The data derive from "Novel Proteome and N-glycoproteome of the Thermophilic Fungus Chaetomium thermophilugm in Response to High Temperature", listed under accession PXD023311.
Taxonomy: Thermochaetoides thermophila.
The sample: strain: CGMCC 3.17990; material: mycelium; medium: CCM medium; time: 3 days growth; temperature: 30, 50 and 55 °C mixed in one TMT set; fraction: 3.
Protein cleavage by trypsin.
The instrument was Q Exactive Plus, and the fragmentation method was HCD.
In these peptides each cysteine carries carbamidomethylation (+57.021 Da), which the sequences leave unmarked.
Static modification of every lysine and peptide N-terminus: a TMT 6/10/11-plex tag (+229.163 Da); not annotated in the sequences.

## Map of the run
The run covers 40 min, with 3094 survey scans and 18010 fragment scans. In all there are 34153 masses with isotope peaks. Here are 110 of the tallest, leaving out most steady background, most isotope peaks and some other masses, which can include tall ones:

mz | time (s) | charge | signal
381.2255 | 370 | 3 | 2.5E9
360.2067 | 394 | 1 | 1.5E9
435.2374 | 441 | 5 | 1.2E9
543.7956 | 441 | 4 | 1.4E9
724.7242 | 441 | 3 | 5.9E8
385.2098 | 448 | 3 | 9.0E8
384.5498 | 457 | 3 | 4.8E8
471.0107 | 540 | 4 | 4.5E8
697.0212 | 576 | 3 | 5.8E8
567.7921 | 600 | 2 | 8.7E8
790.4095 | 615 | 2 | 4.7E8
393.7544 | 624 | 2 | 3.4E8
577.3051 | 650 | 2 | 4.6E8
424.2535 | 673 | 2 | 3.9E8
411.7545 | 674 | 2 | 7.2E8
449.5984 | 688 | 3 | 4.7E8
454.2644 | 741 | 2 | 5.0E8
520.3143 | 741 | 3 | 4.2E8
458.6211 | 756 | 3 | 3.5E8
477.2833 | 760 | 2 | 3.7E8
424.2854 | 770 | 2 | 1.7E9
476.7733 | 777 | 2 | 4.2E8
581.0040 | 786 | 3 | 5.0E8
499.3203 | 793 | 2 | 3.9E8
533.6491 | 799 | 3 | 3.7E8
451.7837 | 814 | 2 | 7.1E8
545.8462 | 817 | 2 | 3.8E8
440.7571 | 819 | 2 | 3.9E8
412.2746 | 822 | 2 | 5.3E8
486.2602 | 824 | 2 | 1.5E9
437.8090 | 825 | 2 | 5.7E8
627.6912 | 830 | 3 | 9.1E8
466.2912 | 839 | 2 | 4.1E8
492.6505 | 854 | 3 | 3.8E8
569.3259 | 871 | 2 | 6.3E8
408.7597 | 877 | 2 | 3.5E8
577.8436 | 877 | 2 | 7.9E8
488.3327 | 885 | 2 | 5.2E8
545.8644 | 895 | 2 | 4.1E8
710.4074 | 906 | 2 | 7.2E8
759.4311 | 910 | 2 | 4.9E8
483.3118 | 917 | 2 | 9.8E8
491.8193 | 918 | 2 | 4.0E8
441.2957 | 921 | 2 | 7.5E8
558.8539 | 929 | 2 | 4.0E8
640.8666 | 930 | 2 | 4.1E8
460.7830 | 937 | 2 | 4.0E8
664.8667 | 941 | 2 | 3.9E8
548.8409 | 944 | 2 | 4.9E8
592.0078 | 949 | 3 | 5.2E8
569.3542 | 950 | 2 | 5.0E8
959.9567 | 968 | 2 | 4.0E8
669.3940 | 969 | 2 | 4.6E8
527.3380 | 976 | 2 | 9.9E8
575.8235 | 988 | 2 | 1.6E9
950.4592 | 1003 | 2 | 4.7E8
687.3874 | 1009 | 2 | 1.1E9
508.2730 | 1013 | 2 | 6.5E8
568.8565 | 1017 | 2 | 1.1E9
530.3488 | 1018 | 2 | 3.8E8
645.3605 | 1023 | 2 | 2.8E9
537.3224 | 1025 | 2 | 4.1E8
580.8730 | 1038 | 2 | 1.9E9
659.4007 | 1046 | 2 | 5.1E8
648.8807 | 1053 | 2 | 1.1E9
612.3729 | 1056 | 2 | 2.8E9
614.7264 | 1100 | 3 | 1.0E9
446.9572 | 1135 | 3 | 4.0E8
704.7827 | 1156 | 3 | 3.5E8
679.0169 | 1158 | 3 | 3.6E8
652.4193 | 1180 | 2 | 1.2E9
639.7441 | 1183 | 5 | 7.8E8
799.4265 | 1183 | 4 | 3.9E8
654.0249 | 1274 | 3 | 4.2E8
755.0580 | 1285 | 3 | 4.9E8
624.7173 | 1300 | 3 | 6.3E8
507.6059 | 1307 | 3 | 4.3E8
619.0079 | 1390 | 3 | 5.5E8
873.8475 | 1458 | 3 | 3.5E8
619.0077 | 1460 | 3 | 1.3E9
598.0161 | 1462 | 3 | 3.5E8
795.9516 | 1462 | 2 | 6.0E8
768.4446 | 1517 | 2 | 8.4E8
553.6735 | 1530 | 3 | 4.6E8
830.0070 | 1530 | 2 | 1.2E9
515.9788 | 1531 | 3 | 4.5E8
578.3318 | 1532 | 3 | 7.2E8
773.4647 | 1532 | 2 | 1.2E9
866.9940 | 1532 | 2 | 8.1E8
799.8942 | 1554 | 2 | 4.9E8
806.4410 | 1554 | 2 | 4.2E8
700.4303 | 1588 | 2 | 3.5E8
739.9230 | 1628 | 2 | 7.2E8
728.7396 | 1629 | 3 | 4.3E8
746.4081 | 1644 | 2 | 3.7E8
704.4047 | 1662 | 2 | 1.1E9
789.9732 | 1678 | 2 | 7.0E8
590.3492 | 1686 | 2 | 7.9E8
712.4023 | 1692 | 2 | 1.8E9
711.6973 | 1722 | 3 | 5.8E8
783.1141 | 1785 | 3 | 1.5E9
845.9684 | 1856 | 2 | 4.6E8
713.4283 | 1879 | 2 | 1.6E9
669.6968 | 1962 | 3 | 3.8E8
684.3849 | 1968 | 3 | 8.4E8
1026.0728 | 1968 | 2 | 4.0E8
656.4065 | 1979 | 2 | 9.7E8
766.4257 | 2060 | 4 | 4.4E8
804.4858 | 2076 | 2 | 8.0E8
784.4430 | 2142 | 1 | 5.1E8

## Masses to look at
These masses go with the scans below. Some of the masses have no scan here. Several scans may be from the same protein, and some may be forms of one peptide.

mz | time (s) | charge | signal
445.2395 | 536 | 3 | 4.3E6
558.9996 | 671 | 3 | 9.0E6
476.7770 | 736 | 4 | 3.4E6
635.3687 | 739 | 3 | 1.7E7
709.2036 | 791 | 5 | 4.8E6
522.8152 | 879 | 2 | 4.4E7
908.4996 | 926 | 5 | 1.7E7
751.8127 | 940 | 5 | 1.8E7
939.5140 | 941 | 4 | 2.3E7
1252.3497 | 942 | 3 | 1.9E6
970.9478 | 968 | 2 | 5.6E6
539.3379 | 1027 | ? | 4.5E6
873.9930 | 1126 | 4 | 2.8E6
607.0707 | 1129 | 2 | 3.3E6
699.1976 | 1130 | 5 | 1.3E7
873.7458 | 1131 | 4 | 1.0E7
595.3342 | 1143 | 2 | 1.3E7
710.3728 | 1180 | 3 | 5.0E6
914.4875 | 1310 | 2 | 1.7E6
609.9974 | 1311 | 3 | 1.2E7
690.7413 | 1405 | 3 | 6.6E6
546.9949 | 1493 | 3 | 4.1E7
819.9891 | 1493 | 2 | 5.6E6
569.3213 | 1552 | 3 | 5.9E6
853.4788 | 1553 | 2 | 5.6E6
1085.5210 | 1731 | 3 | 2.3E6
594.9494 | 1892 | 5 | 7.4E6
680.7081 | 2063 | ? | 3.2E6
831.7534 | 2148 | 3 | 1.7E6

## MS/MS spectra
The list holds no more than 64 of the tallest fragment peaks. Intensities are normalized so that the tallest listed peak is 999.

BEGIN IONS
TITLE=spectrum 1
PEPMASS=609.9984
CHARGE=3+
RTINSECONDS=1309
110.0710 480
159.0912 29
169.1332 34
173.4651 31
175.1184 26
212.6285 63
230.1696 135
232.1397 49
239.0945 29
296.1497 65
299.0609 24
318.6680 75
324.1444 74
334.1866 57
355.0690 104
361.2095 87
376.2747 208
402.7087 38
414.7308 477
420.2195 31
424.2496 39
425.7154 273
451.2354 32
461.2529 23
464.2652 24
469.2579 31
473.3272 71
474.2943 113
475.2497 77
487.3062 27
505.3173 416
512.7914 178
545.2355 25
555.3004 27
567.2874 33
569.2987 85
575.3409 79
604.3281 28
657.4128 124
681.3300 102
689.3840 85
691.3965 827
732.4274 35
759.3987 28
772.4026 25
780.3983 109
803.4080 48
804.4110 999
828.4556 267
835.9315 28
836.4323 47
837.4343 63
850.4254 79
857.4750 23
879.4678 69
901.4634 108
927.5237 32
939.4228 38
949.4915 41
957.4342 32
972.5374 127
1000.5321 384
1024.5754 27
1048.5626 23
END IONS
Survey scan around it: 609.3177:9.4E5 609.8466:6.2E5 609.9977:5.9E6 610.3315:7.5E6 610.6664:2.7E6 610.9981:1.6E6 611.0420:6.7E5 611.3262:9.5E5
Candidate: MITNDPVHWEK, almost certain
Source protein: Fatty acid synthase subunit beta (CTHT_0037750, G0S867, Chaetomium thermophilum)
Peak assignments:
- 110.0710: imm H
- 159.0912: imm W
- 230.1696: whole tag
- 296.1497: internal HW-CO
- 324.1444: internal HW
- 334.1866: internal PVH
- 361.2095: b1
- 376.2747: y1
- 414.7308: y4^2
- 464.2652: y5^2
- 474.2943: b2
- 487.3062: y2-H2O
- 505.3173: y2
- 512.7914: y6^2
- 569.2987: b8^2
- 575.3409: b3
- 604.3281: precursor-NH3^3
- 689.3840: b4
- 691.3965: y3
- 804.4110: b5
- 828.4556: y4
- 901.4634: b6
- 927.5237: y5
- 972.5374: a7
- 1000.5321: b7
- 1024.5754: y6

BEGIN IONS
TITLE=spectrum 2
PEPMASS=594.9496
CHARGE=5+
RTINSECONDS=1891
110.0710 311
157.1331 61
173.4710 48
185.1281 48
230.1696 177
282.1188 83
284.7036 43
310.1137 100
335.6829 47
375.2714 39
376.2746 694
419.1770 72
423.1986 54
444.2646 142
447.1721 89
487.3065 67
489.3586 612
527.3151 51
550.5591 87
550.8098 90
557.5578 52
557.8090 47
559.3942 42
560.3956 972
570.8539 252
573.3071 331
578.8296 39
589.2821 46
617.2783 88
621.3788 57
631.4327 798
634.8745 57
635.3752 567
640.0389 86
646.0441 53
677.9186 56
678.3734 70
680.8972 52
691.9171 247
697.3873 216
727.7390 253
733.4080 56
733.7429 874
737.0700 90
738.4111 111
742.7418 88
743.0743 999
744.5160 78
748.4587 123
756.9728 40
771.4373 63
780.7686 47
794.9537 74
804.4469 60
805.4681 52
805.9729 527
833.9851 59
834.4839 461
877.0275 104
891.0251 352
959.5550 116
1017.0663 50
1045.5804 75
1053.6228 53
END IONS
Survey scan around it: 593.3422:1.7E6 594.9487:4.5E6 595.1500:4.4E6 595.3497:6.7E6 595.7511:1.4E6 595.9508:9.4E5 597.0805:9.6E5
Candidate: VDEPIKEILDGIHN[Deamidated]GHIAALK, almost certain
Source protein: Fatty acid synthase subunit beta (CTHT_0037750, G0S867, Chaetomium thermophilum)
Peak assignments:
- 110.0710: imm H
- 157.1331: internal IA-CO
- 185.1281: internal IA
- 230.1696: whole tag
- 310.1137: internal HN[Deamidated]G
- 376.2746: y1
- 423.1986: internal DGIH
- 444.2646: b2
- 447.1721: internal HN[Deamidated]GH
- 487.3065: internal KE
- 489.3586: y2
- 527.3151: y8^2
- 560.3956: y3
- 570.8539: b6^2
- 573.3071: b3
- 631.4327: y4
- 635.3752: b7^2
- 640.0389: b13^3
- 680.8972: y11^2
- 691.9171: b8^2
- 697.3873: b15^3
- 738.4111: y12^2
- 743.0743: b16^3
- 744.5160: y5
- 748.4587: b9^2
- 780.7686: b17^3
- 794.9537: y13^2
- 804.4469: b18^3
- 805.9729: b10^2
- 834.4839: b11^2
- 891.0251: b12^2
- 959.5550: b13^2
- 1017.0663: b14^2
- 1045.5804: b15^2
- 1053.6228: y8

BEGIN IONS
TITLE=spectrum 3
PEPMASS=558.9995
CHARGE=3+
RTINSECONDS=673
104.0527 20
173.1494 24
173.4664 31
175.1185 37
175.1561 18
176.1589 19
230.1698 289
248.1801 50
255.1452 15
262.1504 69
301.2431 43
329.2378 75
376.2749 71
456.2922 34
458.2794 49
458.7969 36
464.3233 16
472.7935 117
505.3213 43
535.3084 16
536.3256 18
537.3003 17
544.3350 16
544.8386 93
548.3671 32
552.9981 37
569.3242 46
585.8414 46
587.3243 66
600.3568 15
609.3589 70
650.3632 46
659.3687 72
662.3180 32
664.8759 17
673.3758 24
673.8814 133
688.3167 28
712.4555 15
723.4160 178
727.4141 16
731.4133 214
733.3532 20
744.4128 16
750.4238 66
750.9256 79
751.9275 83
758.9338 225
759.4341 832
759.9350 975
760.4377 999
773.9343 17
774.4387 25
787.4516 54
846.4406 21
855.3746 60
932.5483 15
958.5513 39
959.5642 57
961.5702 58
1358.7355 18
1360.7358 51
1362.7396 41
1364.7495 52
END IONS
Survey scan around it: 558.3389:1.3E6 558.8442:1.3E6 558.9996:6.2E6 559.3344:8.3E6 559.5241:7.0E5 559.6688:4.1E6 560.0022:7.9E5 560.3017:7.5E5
Candidate: VEEKPEEK, almost certain
Source protein: AMP-activated protein kinase glycogen-binding domain-containing protein (CTHT_0046280, G0S9L1, Chaetomium thermophilum)
Peak assignments:
- 230.1698: whole tag
- 301.2431: a1
- 329.2378: b1
- 376.2749: y1
- 458.2794: b2
- 472.7935: b4^2
- 505.3213: y2
- 536.3256: y5-NH3^2
- 544.8386: y5^2
- 552.9981: precursor-H2O^3
- 585.8414: b6^2
- 587.3243: b3
- 600.3568: y6-H2O^2
- 609.3589: y6^2
- 650.3632: b7^2
- 664.8759: y7-H2O^2
- 673.8814: y7^2
- 731.4133: y4

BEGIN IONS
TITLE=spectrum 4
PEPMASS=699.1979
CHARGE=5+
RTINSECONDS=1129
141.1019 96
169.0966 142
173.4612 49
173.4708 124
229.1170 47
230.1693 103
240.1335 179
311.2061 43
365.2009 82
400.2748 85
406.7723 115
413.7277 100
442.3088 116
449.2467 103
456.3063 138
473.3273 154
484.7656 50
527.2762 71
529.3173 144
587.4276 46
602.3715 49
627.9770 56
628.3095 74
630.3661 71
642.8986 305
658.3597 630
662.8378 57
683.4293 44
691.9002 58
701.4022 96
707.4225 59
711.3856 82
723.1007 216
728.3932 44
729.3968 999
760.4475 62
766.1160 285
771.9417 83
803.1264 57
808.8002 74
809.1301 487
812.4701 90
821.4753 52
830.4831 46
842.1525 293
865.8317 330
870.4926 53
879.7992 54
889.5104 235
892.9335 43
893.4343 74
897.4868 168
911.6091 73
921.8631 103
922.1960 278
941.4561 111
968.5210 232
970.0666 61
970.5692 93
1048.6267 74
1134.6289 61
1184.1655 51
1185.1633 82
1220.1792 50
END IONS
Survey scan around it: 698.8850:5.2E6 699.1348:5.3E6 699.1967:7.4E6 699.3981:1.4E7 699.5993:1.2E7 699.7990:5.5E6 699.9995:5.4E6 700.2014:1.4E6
Candidate: AVEEAPAAVEEAPKVEEPKVEEPK, almost certain
Source protein: AMP-activated protein kinase glycogen-binding domain-containing protein (CTHT_0046280, G0S9L1, Chaetomium thermophilum)
Peak assignments:
- 141.1019: internal AP-CO
- 169.0966: internal AP
- 229.1170: internal VE
- 230.1693: whole tag
- 240.1335: internal APA
- 400.2748: b2
- 473.3273: y2
- 529.3173: b3
- 602.3715: y3
- 630.3661: a4
- 642.8986: y7^2
- 658.3597: b4
- 683.4293: internal PKVE
- 701.4022: a5
- 707.4225: y8^2
- 711.3856: b5-H2O
- 723.1007: y13^3
- 729.3968: b5
- 766.1160: y14^3
- 771.9417: y9^2
- 809.1301: y15^3
- 812.4701: y5-H2O
- 821.4753: y10^2
- 830.4831: y5
- 842.1525: y16^3
- 865.8317: y17^3
- 889.5104: y18^3
- 897.4868: b7
- 921.8631: y19^3
- 922.1960: y19^3 M+1
- 968.5210: b8
- 1048.6267: y12^2

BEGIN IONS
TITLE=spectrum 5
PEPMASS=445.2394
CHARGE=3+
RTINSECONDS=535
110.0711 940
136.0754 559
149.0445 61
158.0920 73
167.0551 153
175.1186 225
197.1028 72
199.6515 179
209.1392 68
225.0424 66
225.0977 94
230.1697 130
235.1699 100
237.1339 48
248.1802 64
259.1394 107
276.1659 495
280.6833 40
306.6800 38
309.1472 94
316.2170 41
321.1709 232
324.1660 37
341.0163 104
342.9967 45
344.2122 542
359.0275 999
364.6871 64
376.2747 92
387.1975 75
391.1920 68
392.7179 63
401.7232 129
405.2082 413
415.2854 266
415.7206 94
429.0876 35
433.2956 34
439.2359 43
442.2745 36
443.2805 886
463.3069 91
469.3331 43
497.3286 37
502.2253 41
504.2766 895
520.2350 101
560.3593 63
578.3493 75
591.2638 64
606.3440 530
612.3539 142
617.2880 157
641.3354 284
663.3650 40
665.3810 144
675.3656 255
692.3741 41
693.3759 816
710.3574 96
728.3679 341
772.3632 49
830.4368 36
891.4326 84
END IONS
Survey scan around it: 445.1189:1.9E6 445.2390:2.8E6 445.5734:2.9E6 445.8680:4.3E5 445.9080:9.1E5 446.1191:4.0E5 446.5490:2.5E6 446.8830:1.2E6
Candidate: NVYSHVETR, almost certain
Source protein: Fatty acid synthase subunit beta (CTHT_0037750, G0S867, Chaetomium thermophilum)
Peak assignments:
- 110.0711: imm H
- 136.0754: imm Y
- 158.0920: y1-NH3
- 175.1186: y1
- 197.1028: internal SH-CO
- 209.1392: internal HV-CO
- 225.0977: internal SH
- 230.1697: whole tag
- 237.1339: internal HV
- 259.1394: y2-NH3
- 276.1659: y2
- 316.2170: a1
- 321.1709: y5^2
- 324.1660: internal SHV
- 344.2122: b1
- 364.6871: y6^2
- 387.1975: y3-H2O
- 405.2082: y3
- 415.2854: a2
- 415.7206: b5^2
- 439.2359: precursor-H2O^3
- 443.2805: b2
- 504.2766: y4
- 578.3493: a3
- 606.3440: b3
- 641.3354: y5
- 665.3810: a4
- 675.3656: b4-H2O
- 693.3759: b4
- 710.3574: y6-H2O
- 728.3679: y6
- 830.4368: b5
- 891.4326: y7

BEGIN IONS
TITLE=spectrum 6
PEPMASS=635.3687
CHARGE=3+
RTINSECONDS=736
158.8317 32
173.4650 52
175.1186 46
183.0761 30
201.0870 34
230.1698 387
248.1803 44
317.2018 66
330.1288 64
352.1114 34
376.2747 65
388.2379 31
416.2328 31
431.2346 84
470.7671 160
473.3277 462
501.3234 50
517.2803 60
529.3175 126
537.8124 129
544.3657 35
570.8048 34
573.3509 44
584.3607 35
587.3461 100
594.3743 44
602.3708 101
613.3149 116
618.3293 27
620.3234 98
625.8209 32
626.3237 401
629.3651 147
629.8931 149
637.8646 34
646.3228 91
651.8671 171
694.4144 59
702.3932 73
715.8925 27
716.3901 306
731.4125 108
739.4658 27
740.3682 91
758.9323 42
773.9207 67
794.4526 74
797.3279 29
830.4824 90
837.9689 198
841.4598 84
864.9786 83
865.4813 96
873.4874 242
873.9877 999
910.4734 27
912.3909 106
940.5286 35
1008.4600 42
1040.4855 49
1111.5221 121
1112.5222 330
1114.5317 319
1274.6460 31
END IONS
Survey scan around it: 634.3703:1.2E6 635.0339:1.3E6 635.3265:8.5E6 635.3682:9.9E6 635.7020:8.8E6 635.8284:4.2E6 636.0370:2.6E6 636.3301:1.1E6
Candidate: SAEEAKVEEPK, almost certain
Source protein: AMP-activated protein kinase glycogen-binding domain-containing protein (CTHT_0046280, G0S9L1, Chaetomium thermophilum)
Peak assignments:
- 230.1698: whole tag
- 317.2018: b1
- 330.1288: internal AEE
- 376.2747: y1
- 388.2379: b2
- 473.3277: y2
- 517.2803: b3
- 537.8124: b6^2
- 584.3607: y3-H2O
- 587.3461: b7^2
- 594.3743: y6^2
- 602.3708: y3
- 618.3293: a4
- 629.3651: precursor-H2O^3
- 629.8931: y7^2
- 646.3228: b4
- 651.8671: b8^2
- 694.4144: y8^2
- 716.3901: b9^2
- 731.4125: y4
- 758.9323: y9^2
- 794.4526: y10^2
- 830.4824: y5
Looks chimeric with: EGIPPDQQR (2+, m/z 634.84): y1 175.1186, b2 416.2328, y3 431.2346, b3 529.3175, y6 740.3682, y8 910.4734

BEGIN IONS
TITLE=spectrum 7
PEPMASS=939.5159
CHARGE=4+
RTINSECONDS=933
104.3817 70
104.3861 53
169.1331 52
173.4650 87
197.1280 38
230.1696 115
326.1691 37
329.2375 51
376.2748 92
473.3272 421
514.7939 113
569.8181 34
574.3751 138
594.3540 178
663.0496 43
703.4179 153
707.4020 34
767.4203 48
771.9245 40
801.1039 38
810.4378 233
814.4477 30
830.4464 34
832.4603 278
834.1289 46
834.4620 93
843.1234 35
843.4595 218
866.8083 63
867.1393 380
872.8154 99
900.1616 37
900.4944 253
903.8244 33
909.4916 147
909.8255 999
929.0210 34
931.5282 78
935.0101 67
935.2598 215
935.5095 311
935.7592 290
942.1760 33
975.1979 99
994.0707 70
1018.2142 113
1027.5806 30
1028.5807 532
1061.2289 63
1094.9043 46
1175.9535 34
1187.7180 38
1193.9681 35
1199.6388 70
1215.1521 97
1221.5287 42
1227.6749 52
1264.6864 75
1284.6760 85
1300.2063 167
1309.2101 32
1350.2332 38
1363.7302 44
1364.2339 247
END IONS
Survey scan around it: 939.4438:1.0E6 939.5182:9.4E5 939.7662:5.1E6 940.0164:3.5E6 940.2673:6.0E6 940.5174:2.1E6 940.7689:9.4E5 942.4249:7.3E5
Candidate: VTEEAAKPEESKPSEEVAQPVEETPK, almost certain
Source protein: AMP-activated protein kinase glycogen-binding domain-containing protein (CTHT_0046280, G0S9L1, Chaetomium thermophilum)
Peak assignments:
- 169.1331: internal PV-CO
- 197.1280: internal PV
- 230.1696: whole tag
- 326.1691: internal PVE
- 329.2375: b1
- 376.2748: y1
- 473.3272: y2
- 514.7939: y7^2
- 569.8181: y8-H2O^2
- 574.3751: y3
- 594.3540: b7^2
- 663.0496: b12^3
- 703.4179: y4
- 707.4020: b9^2
- 767.4203: b15^3
- 771.9245: b10^2
- 810.4378: b16^3
- 814.4477: y5-H2O
- 830.4464: b6
- 832.4603: y5
- 843.4595: b17^3
- 867.1393: b18^3
- 909.8255: b19^3
- 931.5282: y6
- 935.0101: precursor-H2O^4
- 935.2598: precursor-NH3^4
- 935.5095: precursor-NH3^4 M+1
- 935.7592: precursor-NH3^4 M+2
- 942.1760: b20^3
- 975.1979: b21^3
- 994.0707: b12^2
- 1018.2142: b22^3
- 1028.5807: y7
- 1061.2289: b23^3
- 1094.9043: b24^3
- 1215.1521: b16^2
- 1227.6749: y9
- 1264.6864: b17^2
- 1284.6760: y19^2
- 1300.2063: b18^2
- 1364.2339: b19^2

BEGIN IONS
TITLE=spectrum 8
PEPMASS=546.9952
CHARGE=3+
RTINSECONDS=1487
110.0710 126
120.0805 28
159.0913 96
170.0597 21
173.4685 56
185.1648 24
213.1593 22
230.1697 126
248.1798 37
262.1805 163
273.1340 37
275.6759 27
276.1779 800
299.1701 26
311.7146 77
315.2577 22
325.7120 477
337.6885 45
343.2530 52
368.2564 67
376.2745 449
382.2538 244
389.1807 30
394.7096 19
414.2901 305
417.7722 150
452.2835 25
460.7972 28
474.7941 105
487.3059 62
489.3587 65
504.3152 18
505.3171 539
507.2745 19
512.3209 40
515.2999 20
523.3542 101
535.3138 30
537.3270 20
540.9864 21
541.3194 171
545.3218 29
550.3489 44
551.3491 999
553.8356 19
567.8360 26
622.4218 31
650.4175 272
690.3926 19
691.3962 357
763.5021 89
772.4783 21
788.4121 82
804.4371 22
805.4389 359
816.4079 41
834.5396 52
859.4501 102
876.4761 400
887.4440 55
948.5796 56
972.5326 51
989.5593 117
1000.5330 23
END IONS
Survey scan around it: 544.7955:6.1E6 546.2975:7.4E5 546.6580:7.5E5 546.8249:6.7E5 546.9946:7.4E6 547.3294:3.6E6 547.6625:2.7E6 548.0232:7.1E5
Candidate: IAHVLANWEK, almost certain
Source protein: Fatty acid synthase subunit beta (CTHT_0037750, G0S867, Chaetomium thermophilum)
Peak assignments:
- 110.0710: imm H
- 159.0913: imm W
- 185.1648: internal VL-CO
- 213.1593: internal VL
- 230.1697: whole tag
- 276.1779: b3^2
- 299.1701: internal LAN
- 315.2577: a1
- 325.7120: b4^2
- 337.6885: y3-NH3^2
- 343.2530: b1
- 376.2745: y1
- 382.2538: b5^2
- 394.7096: y4-NH3^2
- 414.2901: b2
- 417.7722: b6^2
- 474.7941: b7^2
- 487.3059: y2-H2O
- 505.3171: y2
- 523.3542: a3
- 540.9864: precursor-H2O^3
- 541.3194: precursor-NH3^3
- 551.3491: b3
- 567.8360: b8^2
- 622.4218: a4
- 650.4175: b4
- 691.3962: y3
- 763.5021: b5
- 788.4121: y4-NH3
- 805.4389: y4
- 834.5396: b6
- 859.4501: y5-NH3
- 876.4761: y5
- 948.5796: b7
- 972.5326: y6-NH3
- 989.5593: y6

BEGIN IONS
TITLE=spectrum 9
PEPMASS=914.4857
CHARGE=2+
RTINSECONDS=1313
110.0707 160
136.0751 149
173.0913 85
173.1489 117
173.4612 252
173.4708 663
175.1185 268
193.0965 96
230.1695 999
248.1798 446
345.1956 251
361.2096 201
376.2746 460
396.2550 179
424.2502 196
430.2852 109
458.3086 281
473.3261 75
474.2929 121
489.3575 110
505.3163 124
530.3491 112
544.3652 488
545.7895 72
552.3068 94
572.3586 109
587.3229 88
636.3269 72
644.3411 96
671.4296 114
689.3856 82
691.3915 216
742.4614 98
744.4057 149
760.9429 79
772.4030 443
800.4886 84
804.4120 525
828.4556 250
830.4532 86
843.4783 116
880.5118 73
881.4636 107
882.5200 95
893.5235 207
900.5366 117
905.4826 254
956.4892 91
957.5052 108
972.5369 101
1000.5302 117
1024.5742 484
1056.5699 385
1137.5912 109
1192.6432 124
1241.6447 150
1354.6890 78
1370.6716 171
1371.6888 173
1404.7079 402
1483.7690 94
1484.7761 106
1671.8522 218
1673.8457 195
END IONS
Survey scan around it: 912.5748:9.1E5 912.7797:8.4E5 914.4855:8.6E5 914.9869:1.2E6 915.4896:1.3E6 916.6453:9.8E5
The same neutral mass as scan 1, at another charge and at about the same time. Recurring here: that scan's b4, b5, b7, y1, y2, y3, y4 and y6.
Candidate: MITNDPVHWEK, highly likely
Source protein: Fatty acid synthase subunit beta (CTHT_0037750, G0S867, Chaetomium thermophilum)
Peak assignments:
- 110.0707: imm H
- 230.1695: whole tag
- 361.2096: b1
- 376.2746: y1
- 474.2929: b2
- 505.3163: y2
- 689.3856: b4
- 691.3915: y3
- 804.4120: b5
- 828.4556: y4
- 905.4826: precursor-H2O^2
- 972.5369: a7
- 1000.5302: b7
- 1024.5742: y6
- 1137.5912: b8
- 1354.6890: y9

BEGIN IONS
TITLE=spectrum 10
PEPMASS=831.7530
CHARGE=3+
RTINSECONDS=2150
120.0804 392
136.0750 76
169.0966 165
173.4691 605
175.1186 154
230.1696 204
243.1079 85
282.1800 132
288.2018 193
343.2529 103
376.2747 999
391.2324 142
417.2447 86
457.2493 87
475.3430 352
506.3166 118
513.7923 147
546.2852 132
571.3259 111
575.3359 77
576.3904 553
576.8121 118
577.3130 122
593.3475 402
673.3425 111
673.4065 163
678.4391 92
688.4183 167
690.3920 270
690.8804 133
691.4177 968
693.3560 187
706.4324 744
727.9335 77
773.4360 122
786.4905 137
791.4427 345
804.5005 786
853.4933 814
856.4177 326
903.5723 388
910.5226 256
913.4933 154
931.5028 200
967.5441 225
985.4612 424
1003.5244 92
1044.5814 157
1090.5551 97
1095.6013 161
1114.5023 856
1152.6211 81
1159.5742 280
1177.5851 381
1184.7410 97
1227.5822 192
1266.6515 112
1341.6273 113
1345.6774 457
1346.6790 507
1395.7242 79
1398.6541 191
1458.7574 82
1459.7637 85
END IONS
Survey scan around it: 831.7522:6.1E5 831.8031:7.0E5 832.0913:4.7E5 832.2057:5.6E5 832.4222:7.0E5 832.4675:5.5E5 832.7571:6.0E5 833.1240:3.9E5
Candidate: IYSIFGGQGNIEEYFEELR, almost certain
Source protein: Fatty acid synthase subunit beta (CTHT_0037750, G0S867, Chaetomium thermophilum)
Peak assignments:
- 120.0804: imm F
- 136.0750: imm Y
- 175.1186: y1
- 230.1696: whole tag
- 243.1079: internal GGQ
- 288.2018: y2
- 343.2529: b1
- 417.2447: y3
- 506.3166: b2
- 546.2852: y4
- 575.3359: b3-H2O
- 593.3475: b3
- 678.4391: a4
- 688.4183: b4-H2O
- 693.3560: y5
- 706.4324: b4
- 853.4933: b5
- 856.4177: y6
- 910.5226: b6
- 967.5441: b7
- 985.4612: y7
- 1095.6013: b8
- 1114.5023: y8
- 1152.6211: b9
- 1227.5822: y9
- 1341.6273: y10
- 1398.6541: y11

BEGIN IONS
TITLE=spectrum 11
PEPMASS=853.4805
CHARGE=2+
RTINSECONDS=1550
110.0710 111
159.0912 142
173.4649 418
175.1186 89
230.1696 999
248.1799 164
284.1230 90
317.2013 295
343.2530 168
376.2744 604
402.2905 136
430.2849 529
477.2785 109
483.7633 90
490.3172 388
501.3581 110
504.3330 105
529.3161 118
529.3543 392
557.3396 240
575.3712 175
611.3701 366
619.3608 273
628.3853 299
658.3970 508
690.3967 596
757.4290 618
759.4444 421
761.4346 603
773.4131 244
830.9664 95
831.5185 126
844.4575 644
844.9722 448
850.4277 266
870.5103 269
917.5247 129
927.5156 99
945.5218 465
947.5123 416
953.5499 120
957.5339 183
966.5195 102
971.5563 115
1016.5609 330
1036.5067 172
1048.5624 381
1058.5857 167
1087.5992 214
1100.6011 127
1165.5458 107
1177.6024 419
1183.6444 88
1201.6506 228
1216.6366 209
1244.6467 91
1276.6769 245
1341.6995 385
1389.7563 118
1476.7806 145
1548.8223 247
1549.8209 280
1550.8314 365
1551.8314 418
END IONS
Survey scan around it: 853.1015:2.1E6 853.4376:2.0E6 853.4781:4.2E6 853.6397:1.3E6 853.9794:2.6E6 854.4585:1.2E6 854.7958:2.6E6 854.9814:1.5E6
Candidate: SLVETWAAENK, almost certain
Source protein: Fatty acid synthase subunit beta (CTHT_0037750, G0S867, Chaetomium thermophilum)
Peak assignments:
- 159.0912: imm W
- 230.1696: whole tag
- 317.2013: b1
- 376.2744: y1
- 402.2905: a2
- 430.2849: b2
- 490.3172: y2
- 501.3581: a3
- 529.3543: b3
- 619.3608: y3
- 658.3970: b4
- 690.3967: y4
- 759.4444: b5
- 761.4346: y5
- 844.9722: precursor-NH3^2
- 917.5247: a6
- 927.5156: b6-H2O
- 945.5218: b6
- 947.5123: y6
- 1016.5609: b7
- 1048.5624: y7
- 1087.5992: b8
- 1177.6024: y8
- 1216.6366: b9
- 1276.6769: y9
- 1389.7563: y10

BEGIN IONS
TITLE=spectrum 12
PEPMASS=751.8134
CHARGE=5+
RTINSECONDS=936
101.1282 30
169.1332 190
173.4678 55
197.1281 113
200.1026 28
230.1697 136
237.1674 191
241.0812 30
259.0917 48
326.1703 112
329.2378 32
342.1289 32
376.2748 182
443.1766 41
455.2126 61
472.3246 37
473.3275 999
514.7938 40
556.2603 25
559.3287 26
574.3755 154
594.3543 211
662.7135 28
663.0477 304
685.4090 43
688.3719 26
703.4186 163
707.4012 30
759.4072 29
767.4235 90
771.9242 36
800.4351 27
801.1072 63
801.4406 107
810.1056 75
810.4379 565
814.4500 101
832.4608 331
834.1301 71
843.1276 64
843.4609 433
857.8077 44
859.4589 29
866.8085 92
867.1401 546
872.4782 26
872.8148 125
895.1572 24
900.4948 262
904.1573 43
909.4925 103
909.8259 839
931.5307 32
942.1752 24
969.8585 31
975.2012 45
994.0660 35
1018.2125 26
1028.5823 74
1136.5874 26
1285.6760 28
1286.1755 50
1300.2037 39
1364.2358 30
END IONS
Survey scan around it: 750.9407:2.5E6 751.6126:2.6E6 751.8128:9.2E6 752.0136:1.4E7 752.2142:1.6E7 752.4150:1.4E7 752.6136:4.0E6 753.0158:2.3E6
Same neutral mass as scan 7, at another charge and at about the same time. The peaks in common include scan 7's y1, y2, y3, y4, y5, y6, y7 and y7^2.
Candidate: VTEEAAKPEESKPSEEVAQPVEETPK, almost certain
Source protein: AMP-activated protein kinase glycogen-binding domain-containing protein (CTHT_0046280, G0S9L1, Chaetomium thermophilum)
Peak assignments:
- 169.1332: internal PV-CO
- 197.1281: internal PV
- 200.1026: internal AQ
- 230.1697: whole tag
- 237.1674: y2^2
- 241.0812: internal EE-H2O
- 259.0917: internal EE
- 326.1703: internal PVE
- 329.2378: b1
- 376.2748: y1
- 443.1766: internal PEES
- 455.2126: internal PVEE
- 473.3275: y2
- 514.7938: y7^2
- 556.2603: internal PVEET
- 559.3287: b3
- 574.3755: y3
- 594.3543: b7^2
- 663.0477: b12^3
- 685.4090: y4-H2O
- 688.3719: b4
- 703.4186: y4
- 707.4012: b9^2
- 759.4072: b5
- 767.4235: b15^3
- 771.9242: b10^2
- 800.4351: internal PEESK
- 810.4379: b16^3
- 814.4500: y5-H2O
- 832.4608: y5
- 843.4609: b17^3
- 867.1401: b18^3
- 909.8259: b19^3
- 931.5307: y6
- 942.1752: b20^3
- 975.2012: b21^3
- 994.0660: b12^2
- 1018.2125: b22^3
- 1028.5823: y7
- 1300.2037: b18^2
- 1364.2358: b19^2

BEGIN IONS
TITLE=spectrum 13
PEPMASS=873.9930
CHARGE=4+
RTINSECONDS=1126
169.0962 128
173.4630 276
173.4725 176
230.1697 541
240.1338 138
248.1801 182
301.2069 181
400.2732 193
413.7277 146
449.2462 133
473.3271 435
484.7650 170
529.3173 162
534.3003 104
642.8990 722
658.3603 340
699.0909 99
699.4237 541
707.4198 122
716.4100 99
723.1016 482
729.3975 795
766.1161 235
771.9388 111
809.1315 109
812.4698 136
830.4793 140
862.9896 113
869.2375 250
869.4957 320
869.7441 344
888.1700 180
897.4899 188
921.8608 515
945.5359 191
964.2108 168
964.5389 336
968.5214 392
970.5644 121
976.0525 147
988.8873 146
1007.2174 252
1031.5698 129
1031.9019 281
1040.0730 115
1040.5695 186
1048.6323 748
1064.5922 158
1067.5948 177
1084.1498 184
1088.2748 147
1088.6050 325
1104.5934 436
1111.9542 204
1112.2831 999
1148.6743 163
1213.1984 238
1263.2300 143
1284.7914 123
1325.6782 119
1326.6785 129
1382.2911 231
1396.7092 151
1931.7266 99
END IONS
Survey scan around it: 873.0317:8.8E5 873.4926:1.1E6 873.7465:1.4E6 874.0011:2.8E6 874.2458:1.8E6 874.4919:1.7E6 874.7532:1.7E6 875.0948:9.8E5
Candidate: AVEEAPAAVEEAPKVEEPKVEEPK selected as M+1, almost certain
Source protein: AMP-activated protein kinase glycogen-binding domain-containing protein (CTHT_0046280, G0S9L1, Chaetomium thermophilum)
Peak assignments:
- 169.0962: internal AP
- 230.1697: whole tag
- 240.1338: internal APA
- 301.2069: b1
- 400.2732: b2
- 473.3271: y2
- 529.3173: b3
- 642.8990: y7^2
- 658.3603: b4
- 699.4237: y12^3
- 707.4198: y8^2
- 723.1016: y13^3
- 729.3975: b5
- 766.1161: y14^3
- 771.9388: y9^2
- 809.1315: y15^3
- 812.4698: y5-H2O
- 830.4793: y5
- 869.2375: precursor-H2O^4
- 869.4957: precursor-NH3^4
- 869.7441: precursor-NH3^4 M+1
- 888.1700: b19^3
- 897.4899: b7
- 921.8608: y19^3
- 945.5359: y20^3
- 964.2108: b21^3
- 964.5389: b21^3 M+1
- 968.5214: b8
- 1007.2174: b22^3
- 1031.5698: y22^3
- 1031.9019: y22^3 M+1
- 1040.0730: b16^2
- 1040.5695: b16^2 M+1
- 1048.6323: y12^2
- 1064.5922: y23^3
- 1067.5948: b9
- 1084.1498: y13^2
- 1104.5934: b17^2
- 1148.6743: y14^2
- 1213.1984: y15^2
- 1284.7914: y7
- 1325.6782: b11
- 1326.6785: b11 M+1
- 1382.2911: y19^2
- 1396.7092: b12

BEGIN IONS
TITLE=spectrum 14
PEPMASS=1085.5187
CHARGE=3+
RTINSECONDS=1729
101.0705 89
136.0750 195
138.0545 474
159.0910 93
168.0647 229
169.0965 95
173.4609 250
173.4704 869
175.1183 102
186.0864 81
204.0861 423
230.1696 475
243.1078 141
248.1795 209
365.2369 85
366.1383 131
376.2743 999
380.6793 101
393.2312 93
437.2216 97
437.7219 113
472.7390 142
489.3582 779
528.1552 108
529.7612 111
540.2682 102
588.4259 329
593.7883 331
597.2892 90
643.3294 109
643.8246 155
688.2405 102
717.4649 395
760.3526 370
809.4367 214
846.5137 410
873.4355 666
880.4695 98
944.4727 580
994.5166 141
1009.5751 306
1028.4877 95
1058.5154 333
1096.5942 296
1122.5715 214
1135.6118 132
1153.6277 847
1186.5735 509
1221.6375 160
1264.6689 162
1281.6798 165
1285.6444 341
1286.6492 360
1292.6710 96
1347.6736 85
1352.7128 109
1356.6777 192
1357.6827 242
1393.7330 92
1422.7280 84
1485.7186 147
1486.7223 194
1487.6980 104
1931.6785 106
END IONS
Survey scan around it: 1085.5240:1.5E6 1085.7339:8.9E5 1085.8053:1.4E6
Candidate: YM[Oxidation]GYIANQVAEGEDDAQGSYEEVLK selected as M+1, almost certain
Source protein: Fatty acid synthase subunit beta (CTHT_0037750, G0S867, Chaetomium thermophilum)
Peak assignments:
- 101.0705: imm Q
- 136.0750: imm Y
- 186.0864: internal AN
- 230.1696: whole tag
- 243.1078: internal NQ
- 365.2369: a1
- 376.2743: y1
- 393.2312: b1
- 489.3582: y2
- 540.2682: b2
- 588.4259: y3
- 597.2892: b3
- 717.4649: y4
- 760.3526: b4
- 809.4367: b5-CH4SO
- 846.5137: y5
- 873.4355: b5
- 880.4695: b6-CH4SO
- 944.4727: b6
- 994.5166: b7-CH4SO
- 1009.5751: y6
- 1058.5154: b7
- 1122.5715: b8-CH4SO
- 1135.6118: y8-H2O
- 1153.6277: y8
- 1186.5735: b8
- 1221.6375: b9-CH4SO
- 1264.6689: y9-NH3
- 1281.6798: y9
- 1285.6444: b9
- 1286.6492: b9 M+1
- 1352.7128: y10
- 1356.6777: b10
- 1357.6827: b10 M+1
- 1485.7186: b11
- 1486.7223: b11 M+1

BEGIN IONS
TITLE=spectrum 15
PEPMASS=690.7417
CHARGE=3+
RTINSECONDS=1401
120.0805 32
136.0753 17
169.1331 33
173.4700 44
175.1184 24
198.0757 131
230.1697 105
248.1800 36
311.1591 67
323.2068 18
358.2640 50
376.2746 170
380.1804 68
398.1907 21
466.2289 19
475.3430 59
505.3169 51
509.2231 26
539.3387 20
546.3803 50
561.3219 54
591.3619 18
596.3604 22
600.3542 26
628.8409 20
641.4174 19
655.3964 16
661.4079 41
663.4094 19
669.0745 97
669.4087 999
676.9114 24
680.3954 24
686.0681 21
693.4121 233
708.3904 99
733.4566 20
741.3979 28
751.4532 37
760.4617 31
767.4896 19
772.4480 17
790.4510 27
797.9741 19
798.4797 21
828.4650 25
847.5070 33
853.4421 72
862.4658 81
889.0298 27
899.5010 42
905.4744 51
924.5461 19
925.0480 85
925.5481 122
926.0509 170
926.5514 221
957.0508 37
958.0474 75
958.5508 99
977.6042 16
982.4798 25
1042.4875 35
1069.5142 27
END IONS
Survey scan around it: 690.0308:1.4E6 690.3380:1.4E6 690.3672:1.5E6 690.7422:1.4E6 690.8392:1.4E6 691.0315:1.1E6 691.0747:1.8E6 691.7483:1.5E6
Candidate: M[Oxidation]VELLYVKDEK, highly likely
Source protein: Fatty acid synthase subunit beta (CTHT_0037750, G0S867, Chaetomium thermophilum)
Peak assignments:
- 136.0753: imm Y
- 230.1697: whole tag
- 358.2640: y1-H2O
- 376.2746: y1
- 505.3169: y2
- 669.4087: precursor-CH4SO^3
- 676.9114: y7^2
- 733.4566: y8^2
- 767.4896: b5-CH4SO
- 797.9741: y9^2
- 798.4797: y9^2 M+1
- 847.5070: y10^2
- 977.6042: y4

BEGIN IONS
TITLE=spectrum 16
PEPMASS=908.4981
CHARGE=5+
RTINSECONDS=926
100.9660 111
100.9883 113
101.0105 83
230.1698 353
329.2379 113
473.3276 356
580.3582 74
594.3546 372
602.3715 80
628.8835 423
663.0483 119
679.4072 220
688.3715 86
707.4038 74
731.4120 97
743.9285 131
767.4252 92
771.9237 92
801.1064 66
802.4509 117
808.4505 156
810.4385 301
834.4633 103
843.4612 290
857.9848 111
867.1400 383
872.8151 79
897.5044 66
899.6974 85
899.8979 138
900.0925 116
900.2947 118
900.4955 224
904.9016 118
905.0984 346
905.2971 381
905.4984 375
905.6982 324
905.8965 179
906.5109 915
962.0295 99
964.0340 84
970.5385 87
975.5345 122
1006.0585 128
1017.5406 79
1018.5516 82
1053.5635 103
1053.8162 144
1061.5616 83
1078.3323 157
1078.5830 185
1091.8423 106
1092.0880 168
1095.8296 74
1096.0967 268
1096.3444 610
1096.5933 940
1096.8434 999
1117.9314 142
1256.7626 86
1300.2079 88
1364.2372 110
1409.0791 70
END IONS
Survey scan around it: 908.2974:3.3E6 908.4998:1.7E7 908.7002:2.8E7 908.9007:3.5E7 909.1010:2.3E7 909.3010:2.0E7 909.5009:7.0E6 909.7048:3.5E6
Against scan 7, the neutral mass is about 783.42 Da heavier. Recurring here: that scan's b12^3, b15^3, b16^3, b17^3, b18^2, b18^3, b19^2 and y2. Shifted by that mass, divided by the ion's charge: scan 7's y7^2 to 906.5109 (y12^2 here).
Candidate: VTEEAAKPEESKPSEEVAQPVEETPKAEEPK, almost certain
Source protein: AMP-activated protein kinase glycogen-binding domain-containing protein (CTHT_0046280, G0S9L1, Chaetomium thermophilum)
Peak assignments:
- 230.1698: whole tag
- 329.2379: b1
- 473.3276: y2
- 580.3582: y6^2
- 594.3546: b7^2
- 602.3715: y3
- 628.8835: y7^2
- 663.0483: b12^3
- 679.4072: y8^2
- 688.3715: b4
- 707.4038: b9^2
- 731.4120: y4
- 743.9285: y9^2
- 767.4252: b15^3
- 771.9237: b10^2
- 802.4509: y5
- 808.4505: y10^2
- 810.4385: b16^3
- 843.4612: b17^3
- 857.9848: y11^2
- 867.1400: b18^3
- 897.5044: y12-H2O^2
- 904.9016: precursor-H2O^5
- 905.0984: precursor-NH3^5
- 905.2971: precursor-NH3^5 M+1
- 905.4984: precursor-NH3^5 M+2
- 905.6982: precursor-NH3^5 M+3
- 906.5109: y12^2
- 962.0295: y13-NH3^2
- 970.5385: y13^2
- 1006.0585: y14^2
- 1117.9314: y24^3
- 1256.7626: y7
- 1300.2079: b18^2
- 1364.2372: b19^2

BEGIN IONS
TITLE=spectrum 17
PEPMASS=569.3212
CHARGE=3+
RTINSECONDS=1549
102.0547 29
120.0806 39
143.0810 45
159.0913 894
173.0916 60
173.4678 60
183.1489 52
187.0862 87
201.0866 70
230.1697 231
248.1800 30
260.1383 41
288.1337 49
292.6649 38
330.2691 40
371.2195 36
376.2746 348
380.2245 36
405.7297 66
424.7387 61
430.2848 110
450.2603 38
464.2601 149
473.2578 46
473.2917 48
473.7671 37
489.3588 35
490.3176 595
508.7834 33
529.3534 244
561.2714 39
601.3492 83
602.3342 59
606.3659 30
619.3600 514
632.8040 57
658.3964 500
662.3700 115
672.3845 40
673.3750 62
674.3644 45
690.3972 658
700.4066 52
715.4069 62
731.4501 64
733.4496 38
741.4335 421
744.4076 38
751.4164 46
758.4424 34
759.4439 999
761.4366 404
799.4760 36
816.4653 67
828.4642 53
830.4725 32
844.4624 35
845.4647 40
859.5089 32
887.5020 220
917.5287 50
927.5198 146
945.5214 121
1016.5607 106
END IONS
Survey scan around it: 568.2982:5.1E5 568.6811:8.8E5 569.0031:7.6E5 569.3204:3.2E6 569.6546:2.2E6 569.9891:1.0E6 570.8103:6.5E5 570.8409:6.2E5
Same neutral mass as scan 11, at another charge and at about the same time. Recurring here: that scan's b5, b6, b7, y1, y2, y3, y4 and y5.
Candidate: SLVETWAAENK, almost certain
Source protein: Fatty acid synthase subunit beta (CTHT_0037750, G0S867, Chaetomium thermophilum)
Peak assignments:
- 102.0547: imm E
- 143.0810: internal AA
- 159.0913: imm W
- 173.0916: internal AE-CO
- 201.0866: internal AE
- 230.1697: whole tag
- 260.1383: internal TW-CO
- 288.1337: internal TW
- 376.2746: y1
- 430.2848: b2
- 473.2917: y2-NH3
- 490.3176: y2
- 529.3534: b3
- 601.3492: y3-H2O
- 602.3342: y3-NH3
- 619.3600: y3
- 658.3964: b4
- 672.3845: y4-H2O
- 673.3750: y4-NH3
- 690.3972: y4
- 731.4501: a5
- 741.4335: b5-H2O
- 744.4076: y5-NH3
- 759.4439: b5
- 761.4366: y5
- 917.5287: a6
- 927.5198: b6-H2O
- 945.5214: b6
- 1016.5607: b7

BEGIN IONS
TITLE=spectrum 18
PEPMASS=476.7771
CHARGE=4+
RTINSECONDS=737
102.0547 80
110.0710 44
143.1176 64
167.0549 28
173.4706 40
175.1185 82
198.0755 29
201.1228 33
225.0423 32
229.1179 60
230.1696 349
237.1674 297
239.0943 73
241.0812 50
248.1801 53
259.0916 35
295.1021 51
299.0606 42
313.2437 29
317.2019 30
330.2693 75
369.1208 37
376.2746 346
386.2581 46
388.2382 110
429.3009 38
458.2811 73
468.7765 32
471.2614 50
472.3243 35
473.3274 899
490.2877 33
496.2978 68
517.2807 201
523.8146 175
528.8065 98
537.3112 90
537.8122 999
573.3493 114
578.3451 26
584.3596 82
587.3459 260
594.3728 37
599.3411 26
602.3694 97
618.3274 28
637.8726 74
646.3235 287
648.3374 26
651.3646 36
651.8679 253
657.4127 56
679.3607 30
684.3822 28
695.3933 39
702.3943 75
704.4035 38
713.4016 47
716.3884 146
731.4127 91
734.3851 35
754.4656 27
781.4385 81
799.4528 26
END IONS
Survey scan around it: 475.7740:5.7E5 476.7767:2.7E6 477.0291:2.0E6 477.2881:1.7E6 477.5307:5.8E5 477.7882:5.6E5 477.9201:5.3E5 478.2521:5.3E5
The same neutral mass as scan 6, in a different charge state and at about the same time. Recurring here: that scan's b7^2, b8^2, b9^2, y1, y2, y3, y4 and y6^2.
Candidate: SAEEAKVEEPK, almost certain
Source protein: AMP-activated protein kinase glycogen-binding domain-containing protein (CTHT_0046280, G0S9L1, Chaetomium thermophilum)
Peak assignments:
- 102.0547: imm E
- 201.1228: internal VE-CO
- 229.1179: internal VE
- 230.1696: whole tag
- 237.1674: y2^2
- 241.0812: internal EE-H2O
- 259.0916: internal EE
- 317.2019: b1
- 376.2746: y1
- 388.2382: b2
- 429.3009: internal AK
- 473.3274: y2
- 517.2807: b3
- 528.8065: b6-H2O^2
- 537.8122: b6^2
- 578.3451: b7-H2O^2
- 584.3596: y3-H2O
- 587.3459: b7^2
- 594.3728: y6^2
- 602.3694: y3
- 618.3274: a4
- 646.3235: b4
- 651.8679: b8^2
- 657.4127: internal EAKV
- 713.4016: y4-H2O
- 716.3884: b9^2
- 731.4127: y4

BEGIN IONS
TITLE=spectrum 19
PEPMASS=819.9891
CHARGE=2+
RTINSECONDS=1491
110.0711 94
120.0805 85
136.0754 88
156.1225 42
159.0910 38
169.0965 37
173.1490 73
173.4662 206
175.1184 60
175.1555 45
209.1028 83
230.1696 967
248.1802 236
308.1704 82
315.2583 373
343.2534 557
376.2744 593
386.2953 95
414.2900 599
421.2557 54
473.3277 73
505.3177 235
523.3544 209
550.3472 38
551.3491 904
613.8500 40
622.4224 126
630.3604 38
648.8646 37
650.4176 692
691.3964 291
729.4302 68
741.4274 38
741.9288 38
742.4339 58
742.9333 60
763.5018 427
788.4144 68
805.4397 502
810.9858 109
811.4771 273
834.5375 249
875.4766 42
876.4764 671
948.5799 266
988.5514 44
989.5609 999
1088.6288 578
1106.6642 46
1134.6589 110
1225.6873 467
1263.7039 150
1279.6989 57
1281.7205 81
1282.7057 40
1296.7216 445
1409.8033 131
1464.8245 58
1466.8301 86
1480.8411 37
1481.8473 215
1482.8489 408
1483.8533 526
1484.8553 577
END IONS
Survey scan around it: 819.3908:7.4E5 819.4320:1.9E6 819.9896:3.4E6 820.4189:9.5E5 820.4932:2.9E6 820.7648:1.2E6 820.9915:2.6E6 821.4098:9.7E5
The same neutral mass as scan 8, at another charge and at about the same time. The peaks in common include scan 8's b6, b7, y1, y2, y3, y4, y5 and y6.
Candidate: IAHVLANWEK, almost certain
Source protein: Fatty acid synthase subunit beta (CTHT_0037750, G0S867, Chaetomium thermophilum)
Peak assignments:
- 110.0711: imm H
- 159.0910: imm W
- 209.1028: internal AH
- 230.1696: whole tag
- 308.1704: internal AHV
- 315.2583: a1
- 343.2534: b1
- 376.2744: y1
- 386.2953: a2
- 414.2900: b2
- 421.2557: internal AHVL
- 505.3177: y2
- 523.3544: a3
- 551.3491: b3
- 622.4224: a4
- 648.8646: y9^2
- 650.4176: b4
- 691.3964: y3
- 763.5018: b5
- 788.4144: y4-NH3
- 805.4397: y4
- 810.9858: precursor-H2O^2
- 811.4771: precursor-NH3^2
- 834.5375: b6
- 876.4764: y5
- 948.5799: b7
- 989.5609: y6
- 1088.6288: y7
- 1106.6642: a8
- 1134.6589: b8
- 1225.6873: y8
- 1263.7039: b9
- 1279.6989: y9-NH3
- 1296.7216: y9

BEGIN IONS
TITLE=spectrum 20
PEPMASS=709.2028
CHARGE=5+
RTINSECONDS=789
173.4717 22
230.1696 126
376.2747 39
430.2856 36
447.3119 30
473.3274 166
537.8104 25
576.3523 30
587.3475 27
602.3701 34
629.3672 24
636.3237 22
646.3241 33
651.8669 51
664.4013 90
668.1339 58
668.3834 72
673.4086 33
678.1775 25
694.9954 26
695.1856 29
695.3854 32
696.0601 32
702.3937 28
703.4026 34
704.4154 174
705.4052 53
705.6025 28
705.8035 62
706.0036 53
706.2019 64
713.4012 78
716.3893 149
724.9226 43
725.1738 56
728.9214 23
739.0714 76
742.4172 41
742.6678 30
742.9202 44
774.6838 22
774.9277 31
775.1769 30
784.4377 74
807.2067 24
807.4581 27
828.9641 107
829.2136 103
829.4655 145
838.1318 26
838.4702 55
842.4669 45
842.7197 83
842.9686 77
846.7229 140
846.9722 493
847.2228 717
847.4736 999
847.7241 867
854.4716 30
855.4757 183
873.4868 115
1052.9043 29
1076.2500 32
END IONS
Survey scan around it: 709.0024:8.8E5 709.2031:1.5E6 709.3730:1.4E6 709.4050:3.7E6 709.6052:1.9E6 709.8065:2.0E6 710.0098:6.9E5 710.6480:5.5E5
Compared with scan 6, this peptide measures about 1637.89 Da heavier. Recurring here: that scan's b4, b6^2, b7^2, b8^2, b9^2 and y1.
Candidate: SAEEAKVEEPKAEEPKPAEEAK, almost certain
Source protein: AMP-activated protein kinase glycogen-binding domain-containing protein (CTHT_0046280, G0S9L1, Chaetomium thermophilum)
Peak assignments:
- 230.1696: whole tag
- 376.2747: y1
- 430.2856: y2-NH3
- 447.3119: y2
- 537.8104: b6^2
- 576.3523: y3
- 587.3475: b7^2
- 629.3672: b11^3
- 646.3241: b4
- 651.8669: b8^2
- 664.4013: y8^2
- 696.0601: b13^3
- 704.4154: y13^3
- 705.6025: precursor-H2O^5
- 705.8035: precursor-NH3^5
- 706.0036: precursor-NH3^5 M+1
- 706.2019: precursor-NH3^5 M+2
- 713.4012: internal EEPK
- 716.3893: b9^2
- 728.9214: y9^2
- 739.0714: b14^3
- 784.4377: y10-H2O^2
- 828.9641: y11^2
- 829.4655: y11^2 M+1
- 855.4757: y6-H2O
- 873.4868: y6

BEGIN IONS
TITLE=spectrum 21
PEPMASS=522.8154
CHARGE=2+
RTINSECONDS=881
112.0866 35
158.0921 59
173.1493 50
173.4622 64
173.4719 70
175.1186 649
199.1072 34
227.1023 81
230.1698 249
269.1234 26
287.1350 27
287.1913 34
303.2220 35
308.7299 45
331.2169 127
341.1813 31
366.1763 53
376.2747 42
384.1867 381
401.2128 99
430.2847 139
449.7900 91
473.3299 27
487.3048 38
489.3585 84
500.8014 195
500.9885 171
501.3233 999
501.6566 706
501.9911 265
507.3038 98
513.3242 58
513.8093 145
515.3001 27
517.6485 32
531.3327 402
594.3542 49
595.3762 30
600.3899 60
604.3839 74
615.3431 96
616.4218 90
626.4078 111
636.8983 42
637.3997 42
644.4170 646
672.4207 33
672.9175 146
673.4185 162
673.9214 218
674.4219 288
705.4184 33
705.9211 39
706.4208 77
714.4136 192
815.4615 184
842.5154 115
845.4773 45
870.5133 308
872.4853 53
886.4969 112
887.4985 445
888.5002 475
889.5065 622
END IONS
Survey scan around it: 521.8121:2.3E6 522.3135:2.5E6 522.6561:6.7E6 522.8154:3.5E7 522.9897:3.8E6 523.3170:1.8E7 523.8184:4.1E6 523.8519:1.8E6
Candidate: TVTLPER, about even
Source protein: AMP-activated protein kinase glycogen-binding domain-containing protein (CTHT_0046280, G0S9L1, Chaetomium thermophilum), if the peptide is right
Peak assignments:
- 112.0866: imm R-NH3
- 158.0921: y1-NH3
- 175.1186: y1
- 230.1698: whole tag
- 287.1350: y2-NH3
- 303.2220: a1
- 331.2169: b1
- 384.1867: y3-NH3
- 401.2128: y3
- 430.2847: b2
- 513.3242: b3-H2O
- 513.8093: precursor-H2O^2
- 531.3327: b3
- 615.3431: y5
- 616.4218: a4
- 626.4078: b4-H2O
- 644.4170: b4
- 714.4136: y6
- 842.5154: a6
- 870.5133: b6

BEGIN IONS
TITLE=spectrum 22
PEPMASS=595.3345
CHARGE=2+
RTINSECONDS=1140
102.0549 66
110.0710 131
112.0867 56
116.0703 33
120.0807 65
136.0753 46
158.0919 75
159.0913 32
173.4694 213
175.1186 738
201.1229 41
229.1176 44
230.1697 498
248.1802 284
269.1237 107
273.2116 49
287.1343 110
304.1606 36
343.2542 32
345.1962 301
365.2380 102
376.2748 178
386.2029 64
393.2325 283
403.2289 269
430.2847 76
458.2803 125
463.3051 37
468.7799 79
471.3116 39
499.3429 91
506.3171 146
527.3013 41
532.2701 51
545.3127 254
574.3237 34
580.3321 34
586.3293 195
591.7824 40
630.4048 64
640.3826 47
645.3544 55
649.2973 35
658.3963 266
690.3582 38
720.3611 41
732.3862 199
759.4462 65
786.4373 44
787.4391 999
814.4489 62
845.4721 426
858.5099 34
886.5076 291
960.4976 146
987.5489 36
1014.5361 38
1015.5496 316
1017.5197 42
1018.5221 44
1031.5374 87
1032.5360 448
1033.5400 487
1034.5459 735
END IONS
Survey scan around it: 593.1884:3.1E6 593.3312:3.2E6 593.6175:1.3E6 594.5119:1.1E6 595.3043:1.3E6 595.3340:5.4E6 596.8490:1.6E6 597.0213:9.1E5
Candidate: DISIEVER, almost certain
Source protein: Fatty acid synthase subunit beta (CTHT_0037750, G0S867, Chaetomium thermophilum)
Peak assignments:
- 102.0549: imm E
- 112.0867: imm R-NH3
- 158.0919: y1-NH3
- 175.1186: y1
- 201.1229: internal IS
- 229.1176: internal EV
- 230.1697: whole tag
- 287.1343: y2-NH3
- 304.1606: y2
- 345.1962: b1
- 386.2029: y3-NH3
- 403.2289: y3
- 430.2847: a2
- 458.2803: b2
- 527.3013: b3-H2O
- 532.2701: y4
- 545.3127: b3
- 586.3293: precursor-H2O^2
- 630.4048: a4
- 640.3826: b4-H2O
- 645.3544: y5
- 658.3963: b4
- 732.3862: y6
- 759.4462: a5
- 787.4391: b5
- 845.4721: y7
- 858.5099: a6
- 886.5076: b6
- 987.5489: a7
- 1015.5496: b7

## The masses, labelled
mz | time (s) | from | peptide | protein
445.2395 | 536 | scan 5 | NVYSHVETR | Fatty acid synthase subunit beta (G0S867)
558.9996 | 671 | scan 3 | VEEKPEEK | AMP-activated protein kinase glycogen-binding domain-containing protein (G0S9L1)
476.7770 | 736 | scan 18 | SAEEAKVEEPK | AMP-activated protein kinase glycogen-binding domain-containing protein (G0S9L1)
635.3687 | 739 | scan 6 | SAEEAKVEEPK | AMP-activated protein kinase glycogen-binding domain-containing protein (G0S9L1)
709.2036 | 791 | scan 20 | SAEEAKVEEPKAEEPKPAEEAK | AMP-activated protein kinase glycogen-binding domain-containing protein (G0S9L1)
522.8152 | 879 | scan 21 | TVTLPER (uncertain) | AMP-activated protein kinase glycogen-binding domain-containing protein (G0S9L1), if the peptide is right
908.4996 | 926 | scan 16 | VTEEAAKPEESKPSEEVAQPVEETPKAEEPK | AMP-activated protein kinase glycogen-binding domain-containing protein (G0S9L1)
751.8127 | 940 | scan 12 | VTEEAAKPEESKPSEEVAQPVEETPK | AMP-activated protein kinase glycogen-binding domain-containing protein (G0S9L1)
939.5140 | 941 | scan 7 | VTEEAAKPEESKPSEEVAQPVEETPK | AMP-activated protein kinase glycogen-binding domain-containing protein (G0S9L1)
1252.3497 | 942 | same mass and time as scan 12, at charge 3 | VTEEAAKPEESKPSEEVAQPVEETPK | AMP-activated protein kinase glycogen-binding domain-containing protein (G0S9L1)
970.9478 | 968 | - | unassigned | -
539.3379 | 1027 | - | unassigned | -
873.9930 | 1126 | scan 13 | AVEEAPAAVEEAPKVEEPKVEEPK selected as M+1 | AMP-activated protein kinase glycogen-binding domain-containing protein (G0S9L1)
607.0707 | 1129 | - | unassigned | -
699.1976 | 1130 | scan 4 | AVEEAPAAVEEAPKVEEPKVEEPK | AMP-activated protein kinase glycogen-binding domain-containing protein (G0S9L1)
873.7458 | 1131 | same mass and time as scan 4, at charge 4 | AVEEAPAAVEEAPKVEEPKVEEPK | AMP-activated protein kinase glycogen-binding domain-containing protein (G0S9L1)
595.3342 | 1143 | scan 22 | DISIEVER | Fatty acid synthase subunit beta (G0S867)
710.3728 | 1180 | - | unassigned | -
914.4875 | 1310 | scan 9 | MITNDPVHWEK | Fatty acid synthase subunit beta (G0S867)
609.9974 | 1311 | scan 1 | MITNDPVHWEK | Fatty acid synthase subunit beta (G0S867)
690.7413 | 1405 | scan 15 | M[Oxidation]VELLYVKDEK | Fatty acid synthase subunit beta (G0S867)
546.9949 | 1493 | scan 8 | IAHVLANWEK | Fatty acid synthase subunit beta (G0S867)
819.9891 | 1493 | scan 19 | IAHVLANWEK | Fatty acid synthase subunit beta (G0S867)
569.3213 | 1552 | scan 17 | SLVETWAAENK | Fatty acid synthase subunit beta (G0S867)
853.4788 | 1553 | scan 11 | SLVETWAAENK | Fatty acid synthase subunit beta (G0S867)
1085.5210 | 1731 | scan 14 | YM[Oxidation]GYIANQVAEGEDDAQGSYEEVLK selected as M+1 | Fatty acid synthase subunit beta (G0S867)
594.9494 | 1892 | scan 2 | VDEPIKEILDGIHN[Deamidated]GHIAALK | Fatty acid synthase subunit beta (G0S867)
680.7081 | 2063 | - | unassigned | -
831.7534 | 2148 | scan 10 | IYSIFGGQGNIEEYFEELR | Fatty acid synthase subunit beta (G0S867)

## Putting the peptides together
- Scans 1, 2, 5, 8, 9, 10, 11, 14, 15, 17, 19 and 22: 9 peptides of Fatty acid synthase subunit beta (CTHT_0037750, G0S867, Chaetomium thermophilum). These scans cover residues 79-103, 169-187, 457-464, 493-503, 939-949, 1080-1100, 1505-1513, 1621-1631 and 2070-2079 of its 2122 residues.
- Scans 3, 4, 6, 7, 12, 13, 16, 18 and 20: 6 peptides of AMP-activated protein kinase glycogen-binding domain-containing protein (CTHT_0046280, G0S9L1, Chaetomium thermophilum). These scans cover residues 182-189, 552-573 and 823-877 of its 972 residues. Scan 21 may belong here too.